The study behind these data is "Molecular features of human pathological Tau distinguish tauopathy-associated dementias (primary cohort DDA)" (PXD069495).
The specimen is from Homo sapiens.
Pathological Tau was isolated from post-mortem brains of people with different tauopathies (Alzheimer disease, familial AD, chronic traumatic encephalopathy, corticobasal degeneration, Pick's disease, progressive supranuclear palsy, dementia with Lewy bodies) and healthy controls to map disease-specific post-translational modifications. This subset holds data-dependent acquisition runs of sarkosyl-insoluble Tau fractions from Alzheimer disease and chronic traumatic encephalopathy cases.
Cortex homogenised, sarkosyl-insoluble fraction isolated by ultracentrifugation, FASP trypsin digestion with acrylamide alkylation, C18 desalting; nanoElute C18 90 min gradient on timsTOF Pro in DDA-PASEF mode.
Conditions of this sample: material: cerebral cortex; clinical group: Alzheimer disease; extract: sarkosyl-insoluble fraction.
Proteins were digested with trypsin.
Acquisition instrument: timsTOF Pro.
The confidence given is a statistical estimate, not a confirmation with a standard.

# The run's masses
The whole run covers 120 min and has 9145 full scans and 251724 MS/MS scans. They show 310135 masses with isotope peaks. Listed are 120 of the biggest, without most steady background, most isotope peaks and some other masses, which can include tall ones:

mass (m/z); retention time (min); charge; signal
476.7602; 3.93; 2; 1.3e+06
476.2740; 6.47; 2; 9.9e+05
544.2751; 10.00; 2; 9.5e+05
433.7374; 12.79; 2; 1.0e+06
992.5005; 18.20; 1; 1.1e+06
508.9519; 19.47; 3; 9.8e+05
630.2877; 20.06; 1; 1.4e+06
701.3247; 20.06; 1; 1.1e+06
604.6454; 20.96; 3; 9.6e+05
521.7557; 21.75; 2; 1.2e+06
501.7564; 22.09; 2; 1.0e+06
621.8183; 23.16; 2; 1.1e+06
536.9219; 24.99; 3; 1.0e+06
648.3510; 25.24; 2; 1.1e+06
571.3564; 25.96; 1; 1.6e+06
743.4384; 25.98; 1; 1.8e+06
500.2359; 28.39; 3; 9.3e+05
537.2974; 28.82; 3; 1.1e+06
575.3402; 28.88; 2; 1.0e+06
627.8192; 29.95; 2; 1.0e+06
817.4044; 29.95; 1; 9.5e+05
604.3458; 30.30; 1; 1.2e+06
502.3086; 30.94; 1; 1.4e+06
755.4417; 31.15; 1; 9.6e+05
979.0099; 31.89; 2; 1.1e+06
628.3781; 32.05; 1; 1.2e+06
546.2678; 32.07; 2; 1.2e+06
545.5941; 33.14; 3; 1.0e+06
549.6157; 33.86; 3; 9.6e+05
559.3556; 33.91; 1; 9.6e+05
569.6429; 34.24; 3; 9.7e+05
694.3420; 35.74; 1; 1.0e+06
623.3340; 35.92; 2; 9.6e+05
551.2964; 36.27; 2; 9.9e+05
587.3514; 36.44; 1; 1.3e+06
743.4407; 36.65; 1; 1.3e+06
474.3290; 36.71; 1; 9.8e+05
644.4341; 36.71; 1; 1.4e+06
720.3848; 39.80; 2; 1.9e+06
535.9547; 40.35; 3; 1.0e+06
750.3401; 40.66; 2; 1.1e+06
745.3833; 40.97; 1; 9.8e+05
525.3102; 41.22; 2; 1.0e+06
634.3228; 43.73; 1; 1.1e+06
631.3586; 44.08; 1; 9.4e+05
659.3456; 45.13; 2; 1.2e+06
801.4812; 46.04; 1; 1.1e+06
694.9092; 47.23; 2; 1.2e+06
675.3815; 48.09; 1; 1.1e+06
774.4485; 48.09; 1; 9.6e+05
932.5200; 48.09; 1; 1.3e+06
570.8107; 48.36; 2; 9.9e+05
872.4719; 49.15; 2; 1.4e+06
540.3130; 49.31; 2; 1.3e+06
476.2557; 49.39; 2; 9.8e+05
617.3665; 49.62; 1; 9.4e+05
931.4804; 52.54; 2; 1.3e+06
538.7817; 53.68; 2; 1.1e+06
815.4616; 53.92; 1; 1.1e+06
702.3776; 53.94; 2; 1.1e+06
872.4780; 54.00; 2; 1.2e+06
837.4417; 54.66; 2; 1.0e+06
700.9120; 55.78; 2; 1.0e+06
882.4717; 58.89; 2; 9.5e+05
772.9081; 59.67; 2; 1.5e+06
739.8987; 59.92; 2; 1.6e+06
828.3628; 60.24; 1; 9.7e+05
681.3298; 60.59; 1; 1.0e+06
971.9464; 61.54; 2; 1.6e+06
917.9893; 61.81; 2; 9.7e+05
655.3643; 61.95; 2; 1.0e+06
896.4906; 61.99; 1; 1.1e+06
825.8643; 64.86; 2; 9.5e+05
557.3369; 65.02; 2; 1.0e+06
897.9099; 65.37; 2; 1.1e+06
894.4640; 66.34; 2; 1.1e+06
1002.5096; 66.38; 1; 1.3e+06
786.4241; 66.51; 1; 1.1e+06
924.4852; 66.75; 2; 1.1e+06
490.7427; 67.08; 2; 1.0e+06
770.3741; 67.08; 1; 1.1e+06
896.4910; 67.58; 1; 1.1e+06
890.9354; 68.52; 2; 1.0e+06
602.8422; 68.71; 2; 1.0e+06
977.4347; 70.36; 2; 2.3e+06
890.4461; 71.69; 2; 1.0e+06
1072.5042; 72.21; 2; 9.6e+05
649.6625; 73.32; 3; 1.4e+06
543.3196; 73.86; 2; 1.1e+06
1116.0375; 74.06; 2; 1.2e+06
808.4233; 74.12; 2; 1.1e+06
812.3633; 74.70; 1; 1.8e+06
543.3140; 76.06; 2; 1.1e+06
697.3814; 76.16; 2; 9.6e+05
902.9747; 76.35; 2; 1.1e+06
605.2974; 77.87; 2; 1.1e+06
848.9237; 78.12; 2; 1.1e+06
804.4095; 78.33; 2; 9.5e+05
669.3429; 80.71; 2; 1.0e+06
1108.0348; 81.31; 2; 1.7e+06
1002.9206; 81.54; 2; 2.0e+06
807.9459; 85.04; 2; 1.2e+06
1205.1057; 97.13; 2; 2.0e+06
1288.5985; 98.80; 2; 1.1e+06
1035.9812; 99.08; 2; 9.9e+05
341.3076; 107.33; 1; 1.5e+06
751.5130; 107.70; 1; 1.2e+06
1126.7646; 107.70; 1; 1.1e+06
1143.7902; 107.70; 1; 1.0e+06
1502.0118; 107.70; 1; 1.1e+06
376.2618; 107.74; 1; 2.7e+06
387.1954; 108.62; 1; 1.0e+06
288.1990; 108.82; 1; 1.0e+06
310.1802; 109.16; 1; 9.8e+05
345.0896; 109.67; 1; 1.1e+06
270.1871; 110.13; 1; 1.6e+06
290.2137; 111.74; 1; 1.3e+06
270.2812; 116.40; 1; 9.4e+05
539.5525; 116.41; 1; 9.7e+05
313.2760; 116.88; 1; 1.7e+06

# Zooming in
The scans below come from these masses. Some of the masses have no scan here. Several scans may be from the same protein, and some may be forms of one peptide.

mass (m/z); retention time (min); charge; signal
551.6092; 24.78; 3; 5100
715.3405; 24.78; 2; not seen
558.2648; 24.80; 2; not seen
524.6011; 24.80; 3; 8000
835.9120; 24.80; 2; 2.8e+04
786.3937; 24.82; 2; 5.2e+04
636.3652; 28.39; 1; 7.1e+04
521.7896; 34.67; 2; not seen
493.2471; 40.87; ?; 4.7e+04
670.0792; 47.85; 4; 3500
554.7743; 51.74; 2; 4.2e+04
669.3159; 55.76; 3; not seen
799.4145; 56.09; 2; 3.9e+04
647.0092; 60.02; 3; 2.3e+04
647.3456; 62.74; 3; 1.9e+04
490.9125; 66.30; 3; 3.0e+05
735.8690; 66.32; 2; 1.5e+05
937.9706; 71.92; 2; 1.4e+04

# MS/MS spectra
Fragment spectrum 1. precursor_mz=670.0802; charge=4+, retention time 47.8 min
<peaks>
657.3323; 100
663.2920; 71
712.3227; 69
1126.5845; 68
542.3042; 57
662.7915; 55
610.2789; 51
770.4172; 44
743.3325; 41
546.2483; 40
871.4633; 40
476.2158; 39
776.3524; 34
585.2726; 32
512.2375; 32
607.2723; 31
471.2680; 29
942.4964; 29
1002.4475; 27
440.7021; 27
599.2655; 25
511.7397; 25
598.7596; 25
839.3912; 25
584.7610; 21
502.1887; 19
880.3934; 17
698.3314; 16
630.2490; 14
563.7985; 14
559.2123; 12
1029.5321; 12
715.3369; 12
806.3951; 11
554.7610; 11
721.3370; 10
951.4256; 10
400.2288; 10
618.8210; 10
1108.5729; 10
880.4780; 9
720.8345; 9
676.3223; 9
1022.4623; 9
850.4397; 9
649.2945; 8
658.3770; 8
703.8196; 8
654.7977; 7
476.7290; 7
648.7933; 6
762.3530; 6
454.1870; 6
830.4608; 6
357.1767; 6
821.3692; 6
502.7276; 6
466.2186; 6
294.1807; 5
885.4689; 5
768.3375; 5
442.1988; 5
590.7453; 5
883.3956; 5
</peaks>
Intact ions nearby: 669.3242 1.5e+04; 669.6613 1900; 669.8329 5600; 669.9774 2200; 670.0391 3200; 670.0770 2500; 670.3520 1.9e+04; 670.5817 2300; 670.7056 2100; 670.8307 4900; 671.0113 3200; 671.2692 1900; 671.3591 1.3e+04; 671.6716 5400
Proposed peptides:
1) RDDDGALHAAC[Propionamide]QVQPSATLDAAQPR: high, 99%
Labelled peaks:
357.1767  internal-DGAL
400.2288  y3
440.7021  b8++
442.1988  b12+++
454.1870  internal-HAAC[Propionamide]
471.2680  y4
476.2158  b9++
502.1887  b4
502.7276  b10-H2O++
511.7397  b10++
512.2375  b10++ isotope
542.3042  y5
559.2123  b5
563.7985  y11++
598.7596  b11++
599.2655  b11++ isotope
618.8210  y12-H2O++
630.2490  b6
657.3323  y6
662.7915  b12++
663.2920  b12++ isotope
712.3227  b13++
715.3369  a7
743.3325  b7
770.4172  y7
776.3524  b14++
871.4633  y8
880.3934  b8
942.4964  y9
951.4256  b9
1022.4623  b10
1029.5321  y10
1108.5729  y11-H2O
1126.5845  y11

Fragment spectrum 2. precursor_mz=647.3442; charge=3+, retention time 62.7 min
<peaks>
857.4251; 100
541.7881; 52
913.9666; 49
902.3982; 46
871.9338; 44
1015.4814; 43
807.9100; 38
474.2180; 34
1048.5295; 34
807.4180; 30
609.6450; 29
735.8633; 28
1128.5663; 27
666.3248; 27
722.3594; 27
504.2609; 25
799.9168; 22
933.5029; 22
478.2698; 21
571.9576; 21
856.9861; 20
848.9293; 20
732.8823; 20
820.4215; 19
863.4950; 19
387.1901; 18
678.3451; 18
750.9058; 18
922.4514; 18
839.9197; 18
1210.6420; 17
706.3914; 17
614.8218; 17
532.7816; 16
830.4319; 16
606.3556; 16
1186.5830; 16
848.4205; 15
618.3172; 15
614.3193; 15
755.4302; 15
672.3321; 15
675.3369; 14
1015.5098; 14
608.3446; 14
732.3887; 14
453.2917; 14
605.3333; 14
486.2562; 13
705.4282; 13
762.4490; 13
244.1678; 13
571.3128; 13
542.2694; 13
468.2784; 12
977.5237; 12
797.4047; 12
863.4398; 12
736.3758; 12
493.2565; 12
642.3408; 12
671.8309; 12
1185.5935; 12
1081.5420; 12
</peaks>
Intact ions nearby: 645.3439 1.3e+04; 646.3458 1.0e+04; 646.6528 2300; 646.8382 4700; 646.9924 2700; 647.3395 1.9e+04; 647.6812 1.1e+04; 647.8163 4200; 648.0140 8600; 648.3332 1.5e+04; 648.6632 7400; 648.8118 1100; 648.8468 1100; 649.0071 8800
Proposed peptides:
1) IIDKN[Deamidated]GIHDLDNISFPK: high, 98%
Labelled peaks:
244.1678  y2
478.2698  y4
504.2609  b9++
609.6450  y16+++
618.3172  b11++
642.3408  b6
675.3369  b12++
678.3451  y12++
735.8633  y13++
755.4302  b7
799.9168  y14++
820.4215  y7
839.9197  b15-H2O++
848.4205  y15-H2O++
848.9293  b15++
857.4251  y15++
913.9666  y16++
933.5029  y8
1048.5295  y9
1185.5935  y10

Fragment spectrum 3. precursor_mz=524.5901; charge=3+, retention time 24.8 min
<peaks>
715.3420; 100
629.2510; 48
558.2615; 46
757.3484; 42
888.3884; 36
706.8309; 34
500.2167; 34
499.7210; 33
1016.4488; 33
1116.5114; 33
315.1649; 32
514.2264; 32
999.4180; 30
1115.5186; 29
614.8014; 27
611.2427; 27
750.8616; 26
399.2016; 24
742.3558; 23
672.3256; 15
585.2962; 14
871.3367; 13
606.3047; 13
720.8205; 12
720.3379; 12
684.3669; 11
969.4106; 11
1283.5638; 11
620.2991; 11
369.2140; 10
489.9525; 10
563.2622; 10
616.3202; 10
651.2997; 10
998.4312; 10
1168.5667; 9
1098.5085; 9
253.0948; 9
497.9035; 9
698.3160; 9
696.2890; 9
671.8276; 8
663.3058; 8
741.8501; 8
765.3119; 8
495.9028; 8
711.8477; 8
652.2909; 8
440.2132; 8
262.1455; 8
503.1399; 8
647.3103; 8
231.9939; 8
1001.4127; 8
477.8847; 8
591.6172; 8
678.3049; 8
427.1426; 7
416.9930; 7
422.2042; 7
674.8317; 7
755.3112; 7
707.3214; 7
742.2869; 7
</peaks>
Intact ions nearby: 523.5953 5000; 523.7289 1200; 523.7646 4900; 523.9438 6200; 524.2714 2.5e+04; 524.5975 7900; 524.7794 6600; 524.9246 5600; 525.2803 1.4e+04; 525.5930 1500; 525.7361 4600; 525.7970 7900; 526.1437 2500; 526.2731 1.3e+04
Proposed peptides:
1) AASNIVQMKDDHDK: high, 99%
Labelled peaks:
253.0948  internal-DH
315.1649  internal-SNI
399.2016  y3
440.2132  b5-NH3
499.7210  y8-H2O++
500.2167  y8-NH3++
514.2264  y4
558.2615  y9++
611.2427  y5-H2O
614.8014  y10++
629.2510  y5
663.3058  y11-NH3++
671.8276  y11++
684.3669  b7
706.8309  y12-NH3++
715.3420  y12++
741.8501  y13-H2O++
742.3558  y13-NH3++
750.8616  y13++
757.3484  y6
888.3884  y7
998.4312  y8-H2O
999.4180  y8-NH3
1016.4488  y8
1115.5186  y9

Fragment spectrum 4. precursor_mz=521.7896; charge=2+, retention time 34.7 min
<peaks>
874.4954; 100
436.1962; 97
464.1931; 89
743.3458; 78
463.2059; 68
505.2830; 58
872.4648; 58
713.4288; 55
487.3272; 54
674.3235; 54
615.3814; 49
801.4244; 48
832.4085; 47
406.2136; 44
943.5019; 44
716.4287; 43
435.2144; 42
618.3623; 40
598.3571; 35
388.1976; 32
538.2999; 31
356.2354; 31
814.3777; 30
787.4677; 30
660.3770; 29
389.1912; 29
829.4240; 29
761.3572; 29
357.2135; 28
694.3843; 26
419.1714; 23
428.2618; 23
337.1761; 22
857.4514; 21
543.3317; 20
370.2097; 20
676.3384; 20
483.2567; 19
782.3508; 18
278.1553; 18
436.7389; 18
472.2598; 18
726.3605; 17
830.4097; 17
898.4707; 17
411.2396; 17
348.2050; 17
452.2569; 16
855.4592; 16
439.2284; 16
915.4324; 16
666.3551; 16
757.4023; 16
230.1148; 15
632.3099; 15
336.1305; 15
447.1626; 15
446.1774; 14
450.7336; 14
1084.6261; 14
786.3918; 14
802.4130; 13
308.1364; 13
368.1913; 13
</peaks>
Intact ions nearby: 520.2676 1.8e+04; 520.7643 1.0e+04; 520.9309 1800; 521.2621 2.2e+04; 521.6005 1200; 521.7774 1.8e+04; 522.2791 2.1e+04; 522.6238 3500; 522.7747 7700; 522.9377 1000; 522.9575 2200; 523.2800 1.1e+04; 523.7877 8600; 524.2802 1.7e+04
Proposed peptides:
1) VAAS[Dehydrated]NIVQMK: fairly high, 85%
2) something else: very low, 15%
Labelled peaks:
278.1553  y2
368.1913  internal-AS[Dehydrated]NI
389.1912  y3-NH3
406.2136  y3
436.7389  y8++
472.2598  y9++
505.2830  y4
538.2999  b6
618.3623  y5
801.4244  y7
872.4648  y8
943.5019  y9

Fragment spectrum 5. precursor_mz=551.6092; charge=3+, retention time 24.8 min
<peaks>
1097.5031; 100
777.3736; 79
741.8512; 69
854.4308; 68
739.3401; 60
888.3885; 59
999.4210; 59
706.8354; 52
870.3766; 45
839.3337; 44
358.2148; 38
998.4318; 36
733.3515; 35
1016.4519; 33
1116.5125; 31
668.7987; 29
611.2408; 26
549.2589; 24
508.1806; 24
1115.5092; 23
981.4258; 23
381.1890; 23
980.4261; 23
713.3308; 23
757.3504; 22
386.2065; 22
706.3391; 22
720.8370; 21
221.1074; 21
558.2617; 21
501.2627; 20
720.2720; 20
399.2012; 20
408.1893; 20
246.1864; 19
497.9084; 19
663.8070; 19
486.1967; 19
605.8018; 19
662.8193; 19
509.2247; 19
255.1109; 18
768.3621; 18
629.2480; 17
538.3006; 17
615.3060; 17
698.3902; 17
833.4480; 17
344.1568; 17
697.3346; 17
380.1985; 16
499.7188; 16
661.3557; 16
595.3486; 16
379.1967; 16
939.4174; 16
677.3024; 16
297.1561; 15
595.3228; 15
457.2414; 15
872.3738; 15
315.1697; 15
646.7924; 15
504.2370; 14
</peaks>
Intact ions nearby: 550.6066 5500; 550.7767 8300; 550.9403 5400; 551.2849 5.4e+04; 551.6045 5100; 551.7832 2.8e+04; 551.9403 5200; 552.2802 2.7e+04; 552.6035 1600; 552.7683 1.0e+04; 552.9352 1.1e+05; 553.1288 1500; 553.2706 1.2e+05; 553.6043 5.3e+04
Proposed peptides: no peptide assigned

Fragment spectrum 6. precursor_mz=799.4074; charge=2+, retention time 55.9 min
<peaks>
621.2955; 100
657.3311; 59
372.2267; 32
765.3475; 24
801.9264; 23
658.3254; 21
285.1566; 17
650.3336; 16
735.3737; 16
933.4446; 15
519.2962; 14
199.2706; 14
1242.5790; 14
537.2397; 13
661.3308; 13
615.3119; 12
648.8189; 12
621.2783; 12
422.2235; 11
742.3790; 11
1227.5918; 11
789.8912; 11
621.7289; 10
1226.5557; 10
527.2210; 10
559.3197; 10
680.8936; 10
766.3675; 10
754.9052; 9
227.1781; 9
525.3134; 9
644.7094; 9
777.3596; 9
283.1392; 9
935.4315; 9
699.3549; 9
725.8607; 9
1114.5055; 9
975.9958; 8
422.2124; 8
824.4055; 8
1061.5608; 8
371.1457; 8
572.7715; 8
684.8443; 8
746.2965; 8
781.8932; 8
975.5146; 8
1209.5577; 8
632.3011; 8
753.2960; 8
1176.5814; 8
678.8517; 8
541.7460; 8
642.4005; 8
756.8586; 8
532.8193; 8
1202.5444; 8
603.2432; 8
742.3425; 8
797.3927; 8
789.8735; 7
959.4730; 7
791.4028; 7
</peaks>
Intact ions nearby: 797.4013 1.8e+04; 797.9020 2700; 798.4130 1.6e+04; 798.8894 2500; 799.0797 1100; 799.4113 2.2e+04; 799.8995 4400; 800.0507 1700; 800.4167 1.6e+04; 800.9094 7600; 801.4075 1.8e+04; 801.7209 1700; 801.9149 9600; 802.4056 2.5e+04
Proposed peptides:
1) NGIHDLDNISFPKQ: high, 99%
Labelled peaks:
285.1566  b3
372.2267  y3
422.2124  b4
519.2962  y4
537.2397  b5
648.8189  y11-NH3++
650.3336  b6
657.3311  y11++
742.3790  y13++
765.3475  b7
1061.5608  y9
1176.5814  y10
1209.5577  b11-NH3
1226.5557  b11

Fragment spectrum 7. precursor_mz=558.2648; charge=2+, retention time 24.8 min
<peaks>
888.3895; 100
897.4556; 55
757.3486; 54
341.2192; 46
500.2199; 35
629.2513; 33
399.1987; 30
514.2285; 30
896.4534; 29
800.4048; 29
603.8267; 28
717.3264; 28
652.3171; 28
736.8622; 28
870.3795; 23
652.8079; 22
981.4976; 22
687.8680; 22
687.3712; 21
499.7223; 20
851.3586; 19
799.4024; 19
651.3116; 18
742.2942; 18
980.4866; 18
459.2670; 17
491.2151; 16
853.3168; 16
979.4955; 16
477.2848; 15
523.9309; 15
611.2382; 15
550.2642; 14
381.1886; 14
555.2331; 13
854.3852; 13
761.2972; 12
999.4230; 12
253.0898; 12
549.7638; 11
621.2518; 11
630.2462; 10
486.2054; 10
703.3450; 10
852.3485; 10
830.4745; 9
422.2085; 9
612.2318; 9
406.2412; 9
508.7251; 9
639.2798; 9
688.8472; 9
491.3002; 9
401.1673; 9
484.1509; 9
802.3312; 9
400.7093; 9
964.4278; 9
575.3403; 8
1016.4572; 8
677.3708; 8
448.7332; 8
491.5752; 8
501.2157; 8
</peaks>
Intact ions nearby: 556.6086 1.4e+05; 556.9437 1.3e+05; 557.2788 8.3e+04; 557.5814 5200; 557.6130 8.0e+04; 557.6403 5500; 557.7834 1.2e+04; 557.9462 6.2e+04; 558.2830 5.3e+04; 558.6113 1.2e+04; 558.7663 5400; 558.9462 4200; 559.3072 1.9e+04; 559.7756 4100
Relative to scan 3, the neutral mass is about 456.23 Da lighter. The peaks in common include scan 3's y3, y4, y5, y6, y7 and y8.
Proposed peptides:
1) VQMKDDHDK: high, 99%
Labelled peaks:
381.1886  y3-H2O
399.1987  y3
499.7223  y8-H2O++
500.2199  y8-NH3++
508.7251  y8++
514.2285  y4
611.2382  y5-H2O
612.2318  y5-NH3
629.2513  y5
717.3264  b6
757.3486  y6
854.3852  b7
870.3795  y7-H2O
888.3895  y7
999.4230  y8-NH3
1016.4572  y8

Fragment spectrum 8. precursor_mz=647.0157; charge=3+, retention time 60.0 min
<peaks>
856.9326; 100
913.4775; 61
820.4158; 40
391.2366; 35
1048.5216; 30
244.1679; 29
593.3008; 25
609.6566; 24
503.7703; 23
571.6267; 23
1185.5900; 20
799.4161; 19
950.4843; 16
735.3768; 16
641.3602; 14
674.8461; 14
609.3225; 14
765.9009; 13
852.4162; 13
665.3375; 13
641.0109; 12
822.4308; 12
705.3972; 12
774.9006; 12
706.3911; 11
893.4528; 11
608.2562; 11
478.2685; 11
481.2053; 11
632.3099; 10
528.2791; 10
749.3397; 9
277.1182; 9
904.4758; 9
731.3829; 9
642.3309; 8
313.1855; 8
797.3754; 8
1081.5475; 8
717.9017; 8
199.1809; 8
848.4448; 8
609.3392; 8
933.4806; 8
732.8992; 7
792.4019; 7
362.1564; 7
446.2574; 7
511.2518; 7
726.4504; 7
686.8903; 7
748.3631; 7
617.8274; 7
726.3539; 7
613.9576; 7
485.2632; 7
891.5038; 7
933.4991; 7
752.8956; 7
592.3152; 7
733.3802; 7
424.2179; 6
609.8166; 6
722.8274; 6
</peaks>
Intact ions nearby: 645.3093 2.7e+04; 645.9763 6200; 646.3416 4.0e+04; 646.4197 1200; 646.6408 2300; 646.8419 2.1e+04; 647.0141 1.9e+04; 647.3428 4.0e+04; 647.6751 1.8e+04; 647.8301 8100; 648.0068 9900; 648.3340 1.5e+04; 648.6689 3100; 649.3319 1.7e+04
Against scan 2, the neutral mass is about 0.99 Da lighter. Recurring here: that scan's y2, y4, y7, y8, y9 and y10. Moved by the same mass, divided by the ion's charge: that scan's b6 to 641.3602, b9++ to 503.7703, b11++ to 617.8274, b12++ to 674.8461, b15++ to 848.4448.
Proposed peptides:
1) IIDKNGIHDLDNISFPK: high, 99%
Labelled peaks:
199.1809  a2
244.1679  y2
391.2366  y3
446.2574  b8++
478.2685  y4
481.2053  internal-HDLD
503.7703  b9++
571.6267  y15+++
593.3008  y10++
609.3225  b11-NH3++
617.8274  b11++
641.0109  parent-H2O+++
641.3602  b6
674.8461  b12++
705.3972  y6
726.3539  y13-H2O++
731.3829  b13++
735.3768  y13++
765.9009  b14-H2O++
774.9006  b14++
799.4161  y14++
820.4158  y7
848.4448  b15++
856.9326  y15++
891.5038  b8
904.4758  y16-H2O++
913.4775  y16++
933.4991  y8
1048.5216  y9
1185.5900  y10

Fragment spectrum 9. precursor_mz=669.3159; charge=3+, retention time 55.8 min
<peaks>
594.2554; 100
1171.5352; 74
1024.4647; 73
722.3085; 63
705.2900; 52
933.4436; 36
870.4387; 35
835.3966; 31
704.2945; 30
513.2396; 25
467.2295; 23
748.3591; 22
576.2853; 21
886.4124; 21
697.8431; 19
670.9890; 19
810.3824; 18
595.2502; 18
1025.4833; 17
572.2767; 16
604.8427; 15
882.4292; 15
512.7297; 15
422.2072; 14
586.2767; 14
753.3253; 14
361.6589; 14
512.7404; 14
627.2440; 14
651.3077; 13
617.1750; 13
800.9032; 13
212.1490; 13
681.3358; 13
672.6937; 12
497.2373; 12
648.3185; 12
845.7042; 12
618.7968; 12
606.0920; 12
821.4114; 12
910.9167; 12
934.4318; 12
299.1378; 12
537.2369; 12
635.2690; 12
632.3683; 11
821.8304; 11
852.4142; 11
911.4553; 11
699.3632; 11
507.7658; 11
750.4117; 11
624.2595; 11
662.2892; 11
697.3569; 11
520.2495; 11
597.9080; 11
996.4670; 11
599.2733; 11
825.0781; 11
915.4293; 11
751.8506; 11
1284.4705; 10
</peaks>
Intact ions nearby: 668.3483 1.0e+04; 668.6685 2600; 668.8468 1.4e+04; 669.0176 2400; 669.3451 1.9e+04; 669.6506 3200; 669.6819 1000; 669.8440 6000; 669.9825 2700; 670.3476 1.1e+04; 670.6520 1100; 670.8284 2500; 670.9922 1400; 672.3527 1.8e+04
Proposed peptides:
1) YYRPTEVDFLQGDC[Propionamide]TK: high, 99%
Labelled peaks:
299.1378  a2
361.6589  y6++
422.2072  y3
512.7404  b8++
537.2369  y4
586.2767  b9++
594.2554  y5
681.3358  b5
697.8431  b11-H2O++
704.2945  y6-H2O
705.2900  y6-NH3
722.3085  y6
810.3824  b6
835.3966  y7
1024.4647  b8
1171.5352  b9

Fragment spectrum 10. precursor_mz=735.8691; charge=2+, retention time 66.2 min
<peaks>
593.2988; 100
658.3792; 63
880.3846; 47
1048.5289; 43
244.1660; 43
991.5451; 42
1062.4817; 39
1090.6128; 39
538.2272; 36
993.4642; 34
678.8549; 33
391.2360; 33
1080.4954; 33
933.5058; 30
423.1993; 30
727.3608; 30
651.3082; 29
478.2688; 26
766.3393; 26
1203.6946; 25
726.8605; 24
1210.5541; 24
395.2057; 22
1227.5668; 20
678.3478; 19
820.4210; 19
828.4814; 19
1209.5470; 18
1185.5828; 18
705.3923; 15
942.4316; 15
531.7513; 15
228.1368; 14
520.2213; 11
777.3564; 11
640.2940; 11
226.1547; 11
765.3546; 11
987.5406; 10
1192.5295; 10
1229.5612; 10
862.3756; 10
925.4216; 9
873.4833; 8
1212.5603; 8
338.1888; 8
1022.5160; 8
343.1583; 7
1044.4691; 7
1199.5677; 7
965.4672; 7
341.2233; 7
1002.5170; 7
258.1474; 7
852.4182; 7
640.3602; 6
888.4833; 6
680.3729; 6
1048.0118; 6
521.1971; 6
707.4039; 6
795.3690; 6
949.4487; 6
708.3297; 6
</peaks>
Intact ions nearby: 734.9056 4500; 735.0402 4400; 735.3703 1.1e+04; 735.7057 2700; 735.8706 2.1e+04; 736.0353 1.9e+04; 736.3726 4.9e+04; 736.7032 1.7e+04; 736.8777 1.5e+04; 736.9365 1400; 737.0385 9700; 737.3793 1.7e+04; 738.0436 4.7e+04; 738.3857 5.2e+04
Relative to scan 2, the neutral mass is about 469.29 Da lighter. The peaks in common include scan 2's y2, y4, y7, y8, y9, y10 and y12++.
Proposed peptides:
1) N[Deamidated]GIHDLDNISFPK: high, 98%
Labelled peaks:
226.1547  y2-H2O
228.1368  internal-NI
244.1660  y2
258.1474  a3
391.2360  y3
395.2057  a4
423.1993  b4
478.2688  y4
520.2213  b5-H2O
521.1971  b5-NH3
531.7513  b10-H2O++
538.2272  b5
593.2988  y10++
651.3082  b6
678.3478  y12++
705.3923  y6
726.8605  parent-H2O++
727.3608  parent-NH3++
766.3393  b7
820.4210  y7
862.3756  b8-H2O
880.3846  b8
933.5058  y8
965.4672  a9
993.4642  b9
1048.5289  y9
1062.4817  b10-H2O
1080.4954  b10
1185.5828  y10
1199.5677  a11
1209.5470  b11-H2O
1210.5541  b11-NH3
1227.5668  b11

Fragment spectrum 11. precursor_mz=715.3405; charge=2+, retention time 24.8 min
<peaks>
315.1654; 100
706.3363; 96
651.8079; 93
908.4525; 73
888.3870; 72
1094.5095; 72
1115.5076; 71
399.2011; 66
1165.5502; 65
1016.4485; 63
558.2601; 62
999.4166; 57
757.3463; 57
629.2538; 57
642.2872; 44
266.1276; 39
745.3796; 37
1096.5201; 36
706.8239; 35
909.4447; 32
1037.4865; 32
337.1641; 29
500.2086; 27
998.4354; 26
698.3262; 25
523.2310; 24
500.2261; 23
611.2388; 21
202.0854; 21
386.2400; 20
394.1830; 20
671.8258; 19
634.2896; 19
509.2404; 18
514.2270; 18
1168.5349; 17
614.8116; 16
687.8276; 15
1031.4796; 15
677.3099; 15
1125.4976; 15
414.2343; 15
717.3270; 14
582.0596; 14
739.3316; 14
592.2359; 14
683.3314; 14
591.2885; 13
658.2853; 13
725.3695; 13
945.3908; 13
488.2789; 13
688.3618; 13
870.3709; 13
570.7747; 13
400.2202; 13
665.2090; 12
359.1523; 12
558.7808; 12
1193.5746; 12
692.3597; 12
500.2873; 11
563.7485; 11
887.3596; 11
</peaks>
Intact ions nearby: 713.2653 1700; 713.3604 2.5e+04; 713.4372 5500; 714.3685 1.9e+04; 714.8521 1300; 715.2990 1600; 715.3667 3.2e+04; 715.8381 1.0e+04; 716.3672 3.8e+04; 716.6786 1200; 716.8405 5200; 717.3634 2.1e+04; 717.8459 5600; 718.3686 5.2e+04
Relative to scan 3, the neutral mass is about 142.08 Da lighter. The peaks in common include that scan's y5, y6, y7, y8, y9, y9++, y10++ and y11++.
Proposed peptides:
1) SNIVQMKDDHDK: high, 99%
Labelled peaks:
202.0854  b2
315.1654  b3
386.2400  a4
399.2011  y3
414.2343  b4
500.2086  y8-NH3++
514.2270  y4
558.2601  y9++
611.2388  y5-H2O
614.8116  y10++
629.2538  y5
642.2872  b11++
671.8258  y11++
706.3363  parent-H2O++
706.8239  parent-NH3++
739.3316  y6-H2O
757.3463  y6
870.3709  y7-H2O
888.3870  y7
998.4354  y8-H2O
999.4166  y8-NH3
1016.4485  y8
1031.4796  b9
1115.5076  y9
1168.5349  b10

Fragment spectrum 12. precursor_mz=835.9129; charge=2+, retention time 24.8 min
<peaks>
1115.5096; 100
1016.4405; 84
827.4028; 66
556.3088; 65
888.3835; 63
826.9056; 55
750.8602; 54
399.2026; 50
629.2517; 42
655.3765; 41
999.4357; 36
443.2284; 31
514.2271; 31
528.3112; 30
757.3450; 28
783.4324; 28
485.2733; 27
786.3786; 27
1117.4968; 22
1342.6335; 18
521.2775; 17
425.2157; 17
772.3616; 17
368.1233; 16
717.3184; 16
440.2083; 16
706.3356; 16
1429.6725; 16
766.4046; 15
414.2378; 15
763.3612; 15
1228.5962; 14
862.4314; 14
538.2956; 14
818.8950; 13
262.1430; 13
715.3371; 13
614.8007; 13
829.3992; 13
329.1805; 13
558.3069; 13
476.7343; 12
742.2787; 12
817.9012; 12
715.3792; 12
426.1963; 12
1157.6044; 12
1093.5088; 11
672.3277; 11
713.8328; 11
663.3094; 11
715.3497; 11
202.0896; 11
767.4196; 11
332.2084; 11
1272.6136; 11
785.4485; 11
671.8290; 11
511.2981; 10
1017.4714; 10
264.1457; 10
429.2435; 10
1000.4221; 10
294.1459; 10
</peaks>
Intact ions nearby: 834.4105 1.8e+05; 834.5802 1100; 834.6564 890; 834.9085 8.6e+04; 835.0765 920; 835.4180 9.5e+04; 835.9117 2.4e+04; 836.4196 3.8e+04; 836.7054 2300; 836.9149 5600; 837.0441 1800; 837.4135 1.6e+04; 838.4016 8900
Compared with scan 3, this peptide measures about 99.06 Da heavier. Recurring here: scan 3's y6, y7, y8, y9, y10++, y11++, y12++ and y13++. Shifted by that mass: that scan's b7 to 783.4324 (b8 here).
Proposed peptides:
1) VAASNIVQMKDDHDK: high, 99%
Labelled peaks:
262.1430  y2
329.1805  b4
399.2026  y3
425.2157  b5-H2O
426.1963  b5-NH3
443.2284  b5
514.2271  y4
528.3112  a6
538.2956  b6-H2O
556.3088  b6
614.8007  y10++
629.2517  y5
655.3765  b7
663.3094  y11-NH3++
671.8290  y11++
672.3277  y11++ isotope
706.3356  y12-H2O++
715.3371  y12++
750.8602  y13++
757.3450  y6
766.4046  b8-NH3
783.4324  b8
786.3786  y14++
826.9056  parent-H2O++
827.4028  parent-NH3++
888.3835  y7
999.4357  y8-NH3
1016.4405  y8
1115.5096  y9
1157.6044  b11
1228.5962  y10
1272.6136  b12
1342.6335  y11
1429.6725  y12

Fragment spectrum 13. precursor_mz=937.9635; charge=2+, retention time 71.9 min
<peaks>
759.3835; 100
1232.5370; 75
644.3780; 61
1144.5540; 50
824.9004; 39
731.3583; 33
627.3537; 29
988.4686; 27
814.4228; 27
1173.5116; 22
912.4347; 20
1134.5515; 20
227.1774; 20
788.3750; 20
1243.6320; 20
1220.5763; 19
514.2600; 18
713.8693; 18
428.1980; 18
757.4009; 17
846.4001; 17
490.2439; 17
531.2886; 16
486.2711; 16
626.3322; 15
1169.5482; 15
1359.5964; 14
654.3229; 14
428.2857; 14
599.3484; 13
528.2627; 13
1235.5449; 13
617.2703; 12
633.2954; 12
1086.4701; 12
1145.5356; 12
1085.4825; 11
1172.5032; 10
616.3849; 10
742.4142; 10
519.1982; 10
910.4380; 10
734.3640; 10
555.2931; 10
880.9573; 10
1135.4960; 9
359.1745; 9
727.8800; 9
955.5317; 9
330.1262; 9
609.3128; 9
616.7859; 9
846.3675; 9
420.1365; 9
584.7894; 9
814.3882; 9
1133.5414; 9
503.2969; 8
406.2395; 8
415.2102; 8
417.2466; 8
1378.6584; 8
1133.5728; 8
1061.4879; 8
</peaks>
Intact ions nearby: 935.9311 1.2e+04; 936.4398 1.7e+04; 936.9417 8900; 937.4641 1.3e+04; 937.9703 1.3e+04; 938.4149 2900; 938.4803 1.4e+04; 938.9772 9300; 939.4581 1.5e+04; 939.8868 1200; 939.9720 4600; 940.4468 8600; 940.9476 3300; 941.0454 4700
Proposed peptides:
1) LAC[Propionamide]C[Propionamide]VVGVC[Propionamide]GPGLWER: high, 99%
Labelled peaks:
359.1745  b3
420.1365  internal-AC[Propionamide]C[Propionamide]
428.1980  internal-VC[Propionamide]GP
490.2439  y3
731.3583  b6
757.4009  y6
788.3750  b7
814.4228  y7
988.4686  y8
1061.4879  b9
1144.5540  y10
1243.6320  y11

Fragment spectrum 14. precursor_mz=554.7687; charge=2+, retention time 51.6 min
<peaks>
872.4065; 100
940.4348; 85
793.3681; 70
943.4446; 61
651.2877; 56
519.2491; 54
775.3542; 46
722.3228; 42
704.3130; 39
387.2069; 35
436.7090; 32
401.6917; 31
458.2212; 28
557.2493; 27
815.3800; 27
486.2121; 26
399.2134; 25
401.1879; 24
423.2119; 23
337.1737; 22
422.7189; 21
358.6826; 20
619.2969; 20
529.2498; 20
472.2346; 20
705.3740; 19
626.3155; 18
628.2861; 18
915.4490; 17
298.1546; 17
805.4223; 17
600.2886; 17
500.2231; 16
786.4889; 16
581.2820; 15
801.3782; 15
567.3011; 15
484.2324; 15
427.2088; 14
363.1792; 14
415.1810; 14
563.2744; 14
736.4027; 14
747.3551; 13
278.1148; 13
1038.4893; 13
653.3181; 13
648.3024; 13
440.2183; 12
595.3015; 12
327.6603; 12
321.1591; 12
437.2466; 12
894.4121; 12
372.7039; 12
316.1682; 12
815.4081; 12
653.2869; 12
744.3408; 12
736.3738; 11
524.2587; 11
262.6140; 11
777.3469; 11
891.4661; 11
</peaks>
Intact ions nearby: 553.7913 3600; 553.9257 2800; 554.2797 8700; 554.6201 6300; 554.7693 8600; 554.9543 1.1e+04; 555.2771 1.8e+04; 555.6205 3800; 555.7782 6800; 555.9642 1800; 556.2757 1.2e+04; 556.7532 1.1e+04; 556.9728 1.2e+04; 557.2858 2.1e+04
Proposed peptides:
1) APFAAHGYGAF: high, 99%
Labelled peaks:
278.1148  internal-GYG
298.1546  b6++
316.1682  b3
387.2069  b4
427.2088  internal-FAAH
436.7090  b9++
519.2491  y10++
581.2820  internal-PFAAHG
595.3015  b6
651.2877  y6
722.3228  y7
793.3681  y8
815.3800  b8
872.4065  b9
915.4490  a10
940.4348  y9
943.4446  b10

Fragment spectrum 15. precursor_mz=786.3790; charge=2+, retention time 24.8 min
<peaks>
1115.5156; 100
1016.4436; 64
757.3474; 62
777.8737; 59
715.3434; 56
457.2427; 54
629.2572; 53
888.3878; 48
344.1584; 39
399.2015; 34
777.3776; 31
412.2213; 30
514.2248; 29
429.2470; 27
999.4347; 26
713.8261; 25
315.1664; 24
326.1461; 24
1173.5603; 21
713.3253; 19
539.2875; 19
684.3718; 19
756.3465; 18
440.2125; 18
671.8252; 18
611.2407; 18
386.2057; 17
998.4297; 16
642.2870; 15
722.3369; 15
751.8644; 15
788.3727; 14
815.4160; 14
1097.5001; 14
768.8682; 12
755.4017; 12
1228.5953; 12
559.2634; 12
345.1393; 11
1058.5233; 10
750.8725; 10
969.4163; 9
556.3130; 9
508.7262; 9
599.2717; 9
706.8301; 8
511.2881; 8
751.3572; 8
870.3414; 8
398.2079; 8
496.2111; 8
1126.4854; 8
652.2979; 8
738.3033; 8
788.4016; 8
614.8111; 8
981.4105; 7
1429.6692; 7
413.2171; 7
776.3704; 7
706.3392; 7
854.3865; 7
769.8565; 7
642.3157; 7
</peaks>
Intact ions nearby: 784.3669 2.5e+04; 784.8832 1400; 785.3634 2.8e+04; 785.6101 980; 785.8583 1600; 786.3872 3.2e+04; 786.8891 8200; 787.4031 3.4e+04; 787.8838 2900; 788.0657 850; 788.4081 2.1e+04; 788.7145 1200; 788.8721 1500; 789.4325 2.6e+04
The same neutral mass as scan 3, at another charge and at about the same time. Recurring here: scan 3's y6, y7, y8, y9, y10++, y11++, y12++ and y13++.
Proposed peptides:
1) AASNIVQMKDDHDK: high, 99%
Labelled peaks:
315.1664  internal-SNI
326.1461  b4-H2O
344.1584  b4
386.2057  internal-ASNI
399.2015  y3
429.2470  a5
440.2125  b5-NH3
457.2427  b5
496.2111  y4-H2O
508.7262  y8++
514.2248  y4
539.2875  b6-NH3
556.3130  b6
611.2407  y5-H2O
614.8111  y10++
629.2572  y5
671.8252  y11++
684.3718  b7
706.3392  y12-H2O++
706.8301  y12-NH3++
713.3253  b13++
713.8261  b13++ isotope
715.3434  y12++
750.8725  y13++
757.3474  y6
777.3776  parent-H2O++
777.8737  parent-NH3++
815.4160  b8
888.3878  y7
998.4297  y8-H2O
999.4347  y8-NH3
1016.4436  y8
1058.5233  b10
1097.5001  y9-H2O
1115.5156  y9
1173.5603  b11
1228.5953  y10
1429.6692  y12

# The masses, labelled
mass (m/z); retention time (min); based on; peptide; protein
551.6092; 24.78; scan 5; not assigned; -
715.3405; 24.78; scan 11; SNIVQMKDDHDK; PSMB2
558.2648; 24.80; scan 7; VQMKDDHDK; PSMB2
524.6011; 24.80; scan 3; AASNIVQMKDDHDK; PSMB2
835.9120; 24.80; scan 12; VAASNIVQMKDDHDK; PSMB2
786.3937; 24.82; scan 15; AASNIVQMKDDHDK; PSMB2
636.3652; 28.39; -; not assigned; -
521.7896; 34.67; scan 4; VAAS[Dehydrated]NIVQMK; PSMB2
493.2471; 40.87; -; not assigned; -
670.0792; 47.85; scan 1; RDDDGALHAAC[Propionamide]QVQPSATLDAAQPR; SOD3
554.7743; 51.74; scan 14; APFAAHGYGAF; PSMB2
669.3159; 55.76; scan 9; YYRPTEVDFLQGDC[Propionamide]TK; GMDS
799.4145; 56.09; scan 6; NGIHDLDNISFPKQ; PSMB2
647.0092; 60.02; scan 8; IIDKNGIHDLDNISFPK; PSMB2
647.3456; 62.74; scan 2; IIDKN[Deamidated]GIHDLDNISFPK; PSMB2
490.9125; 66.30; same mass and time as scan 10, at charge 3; N[Deamidated]GIHDLDNISFPK; PSMB2
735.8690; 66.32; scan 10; N[Deamidated]GIHDLDNISFPK; PSMB2
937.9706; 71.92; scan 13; LAC[Propionamide]C[Propionamide]VVGVC[Propionamide]GPGLWER; SOD3

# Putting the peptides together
- Scans 1 and 13: 2 peptides of Extracellular superoxide dismutase [Cu-Zn] (SOD3, P08294). These scans cover residues 53-77 and 205-220 of its 240 residues.
- Scans 2, 3, 4, 6, 7, 8, 10, 11, 12, 14 and 15: 9 peptides of Proteasome subunit beta type-2 (PSMB2, P49721). These scans cover residues 20-34, 127-137 and 182-199 of its 201 residues.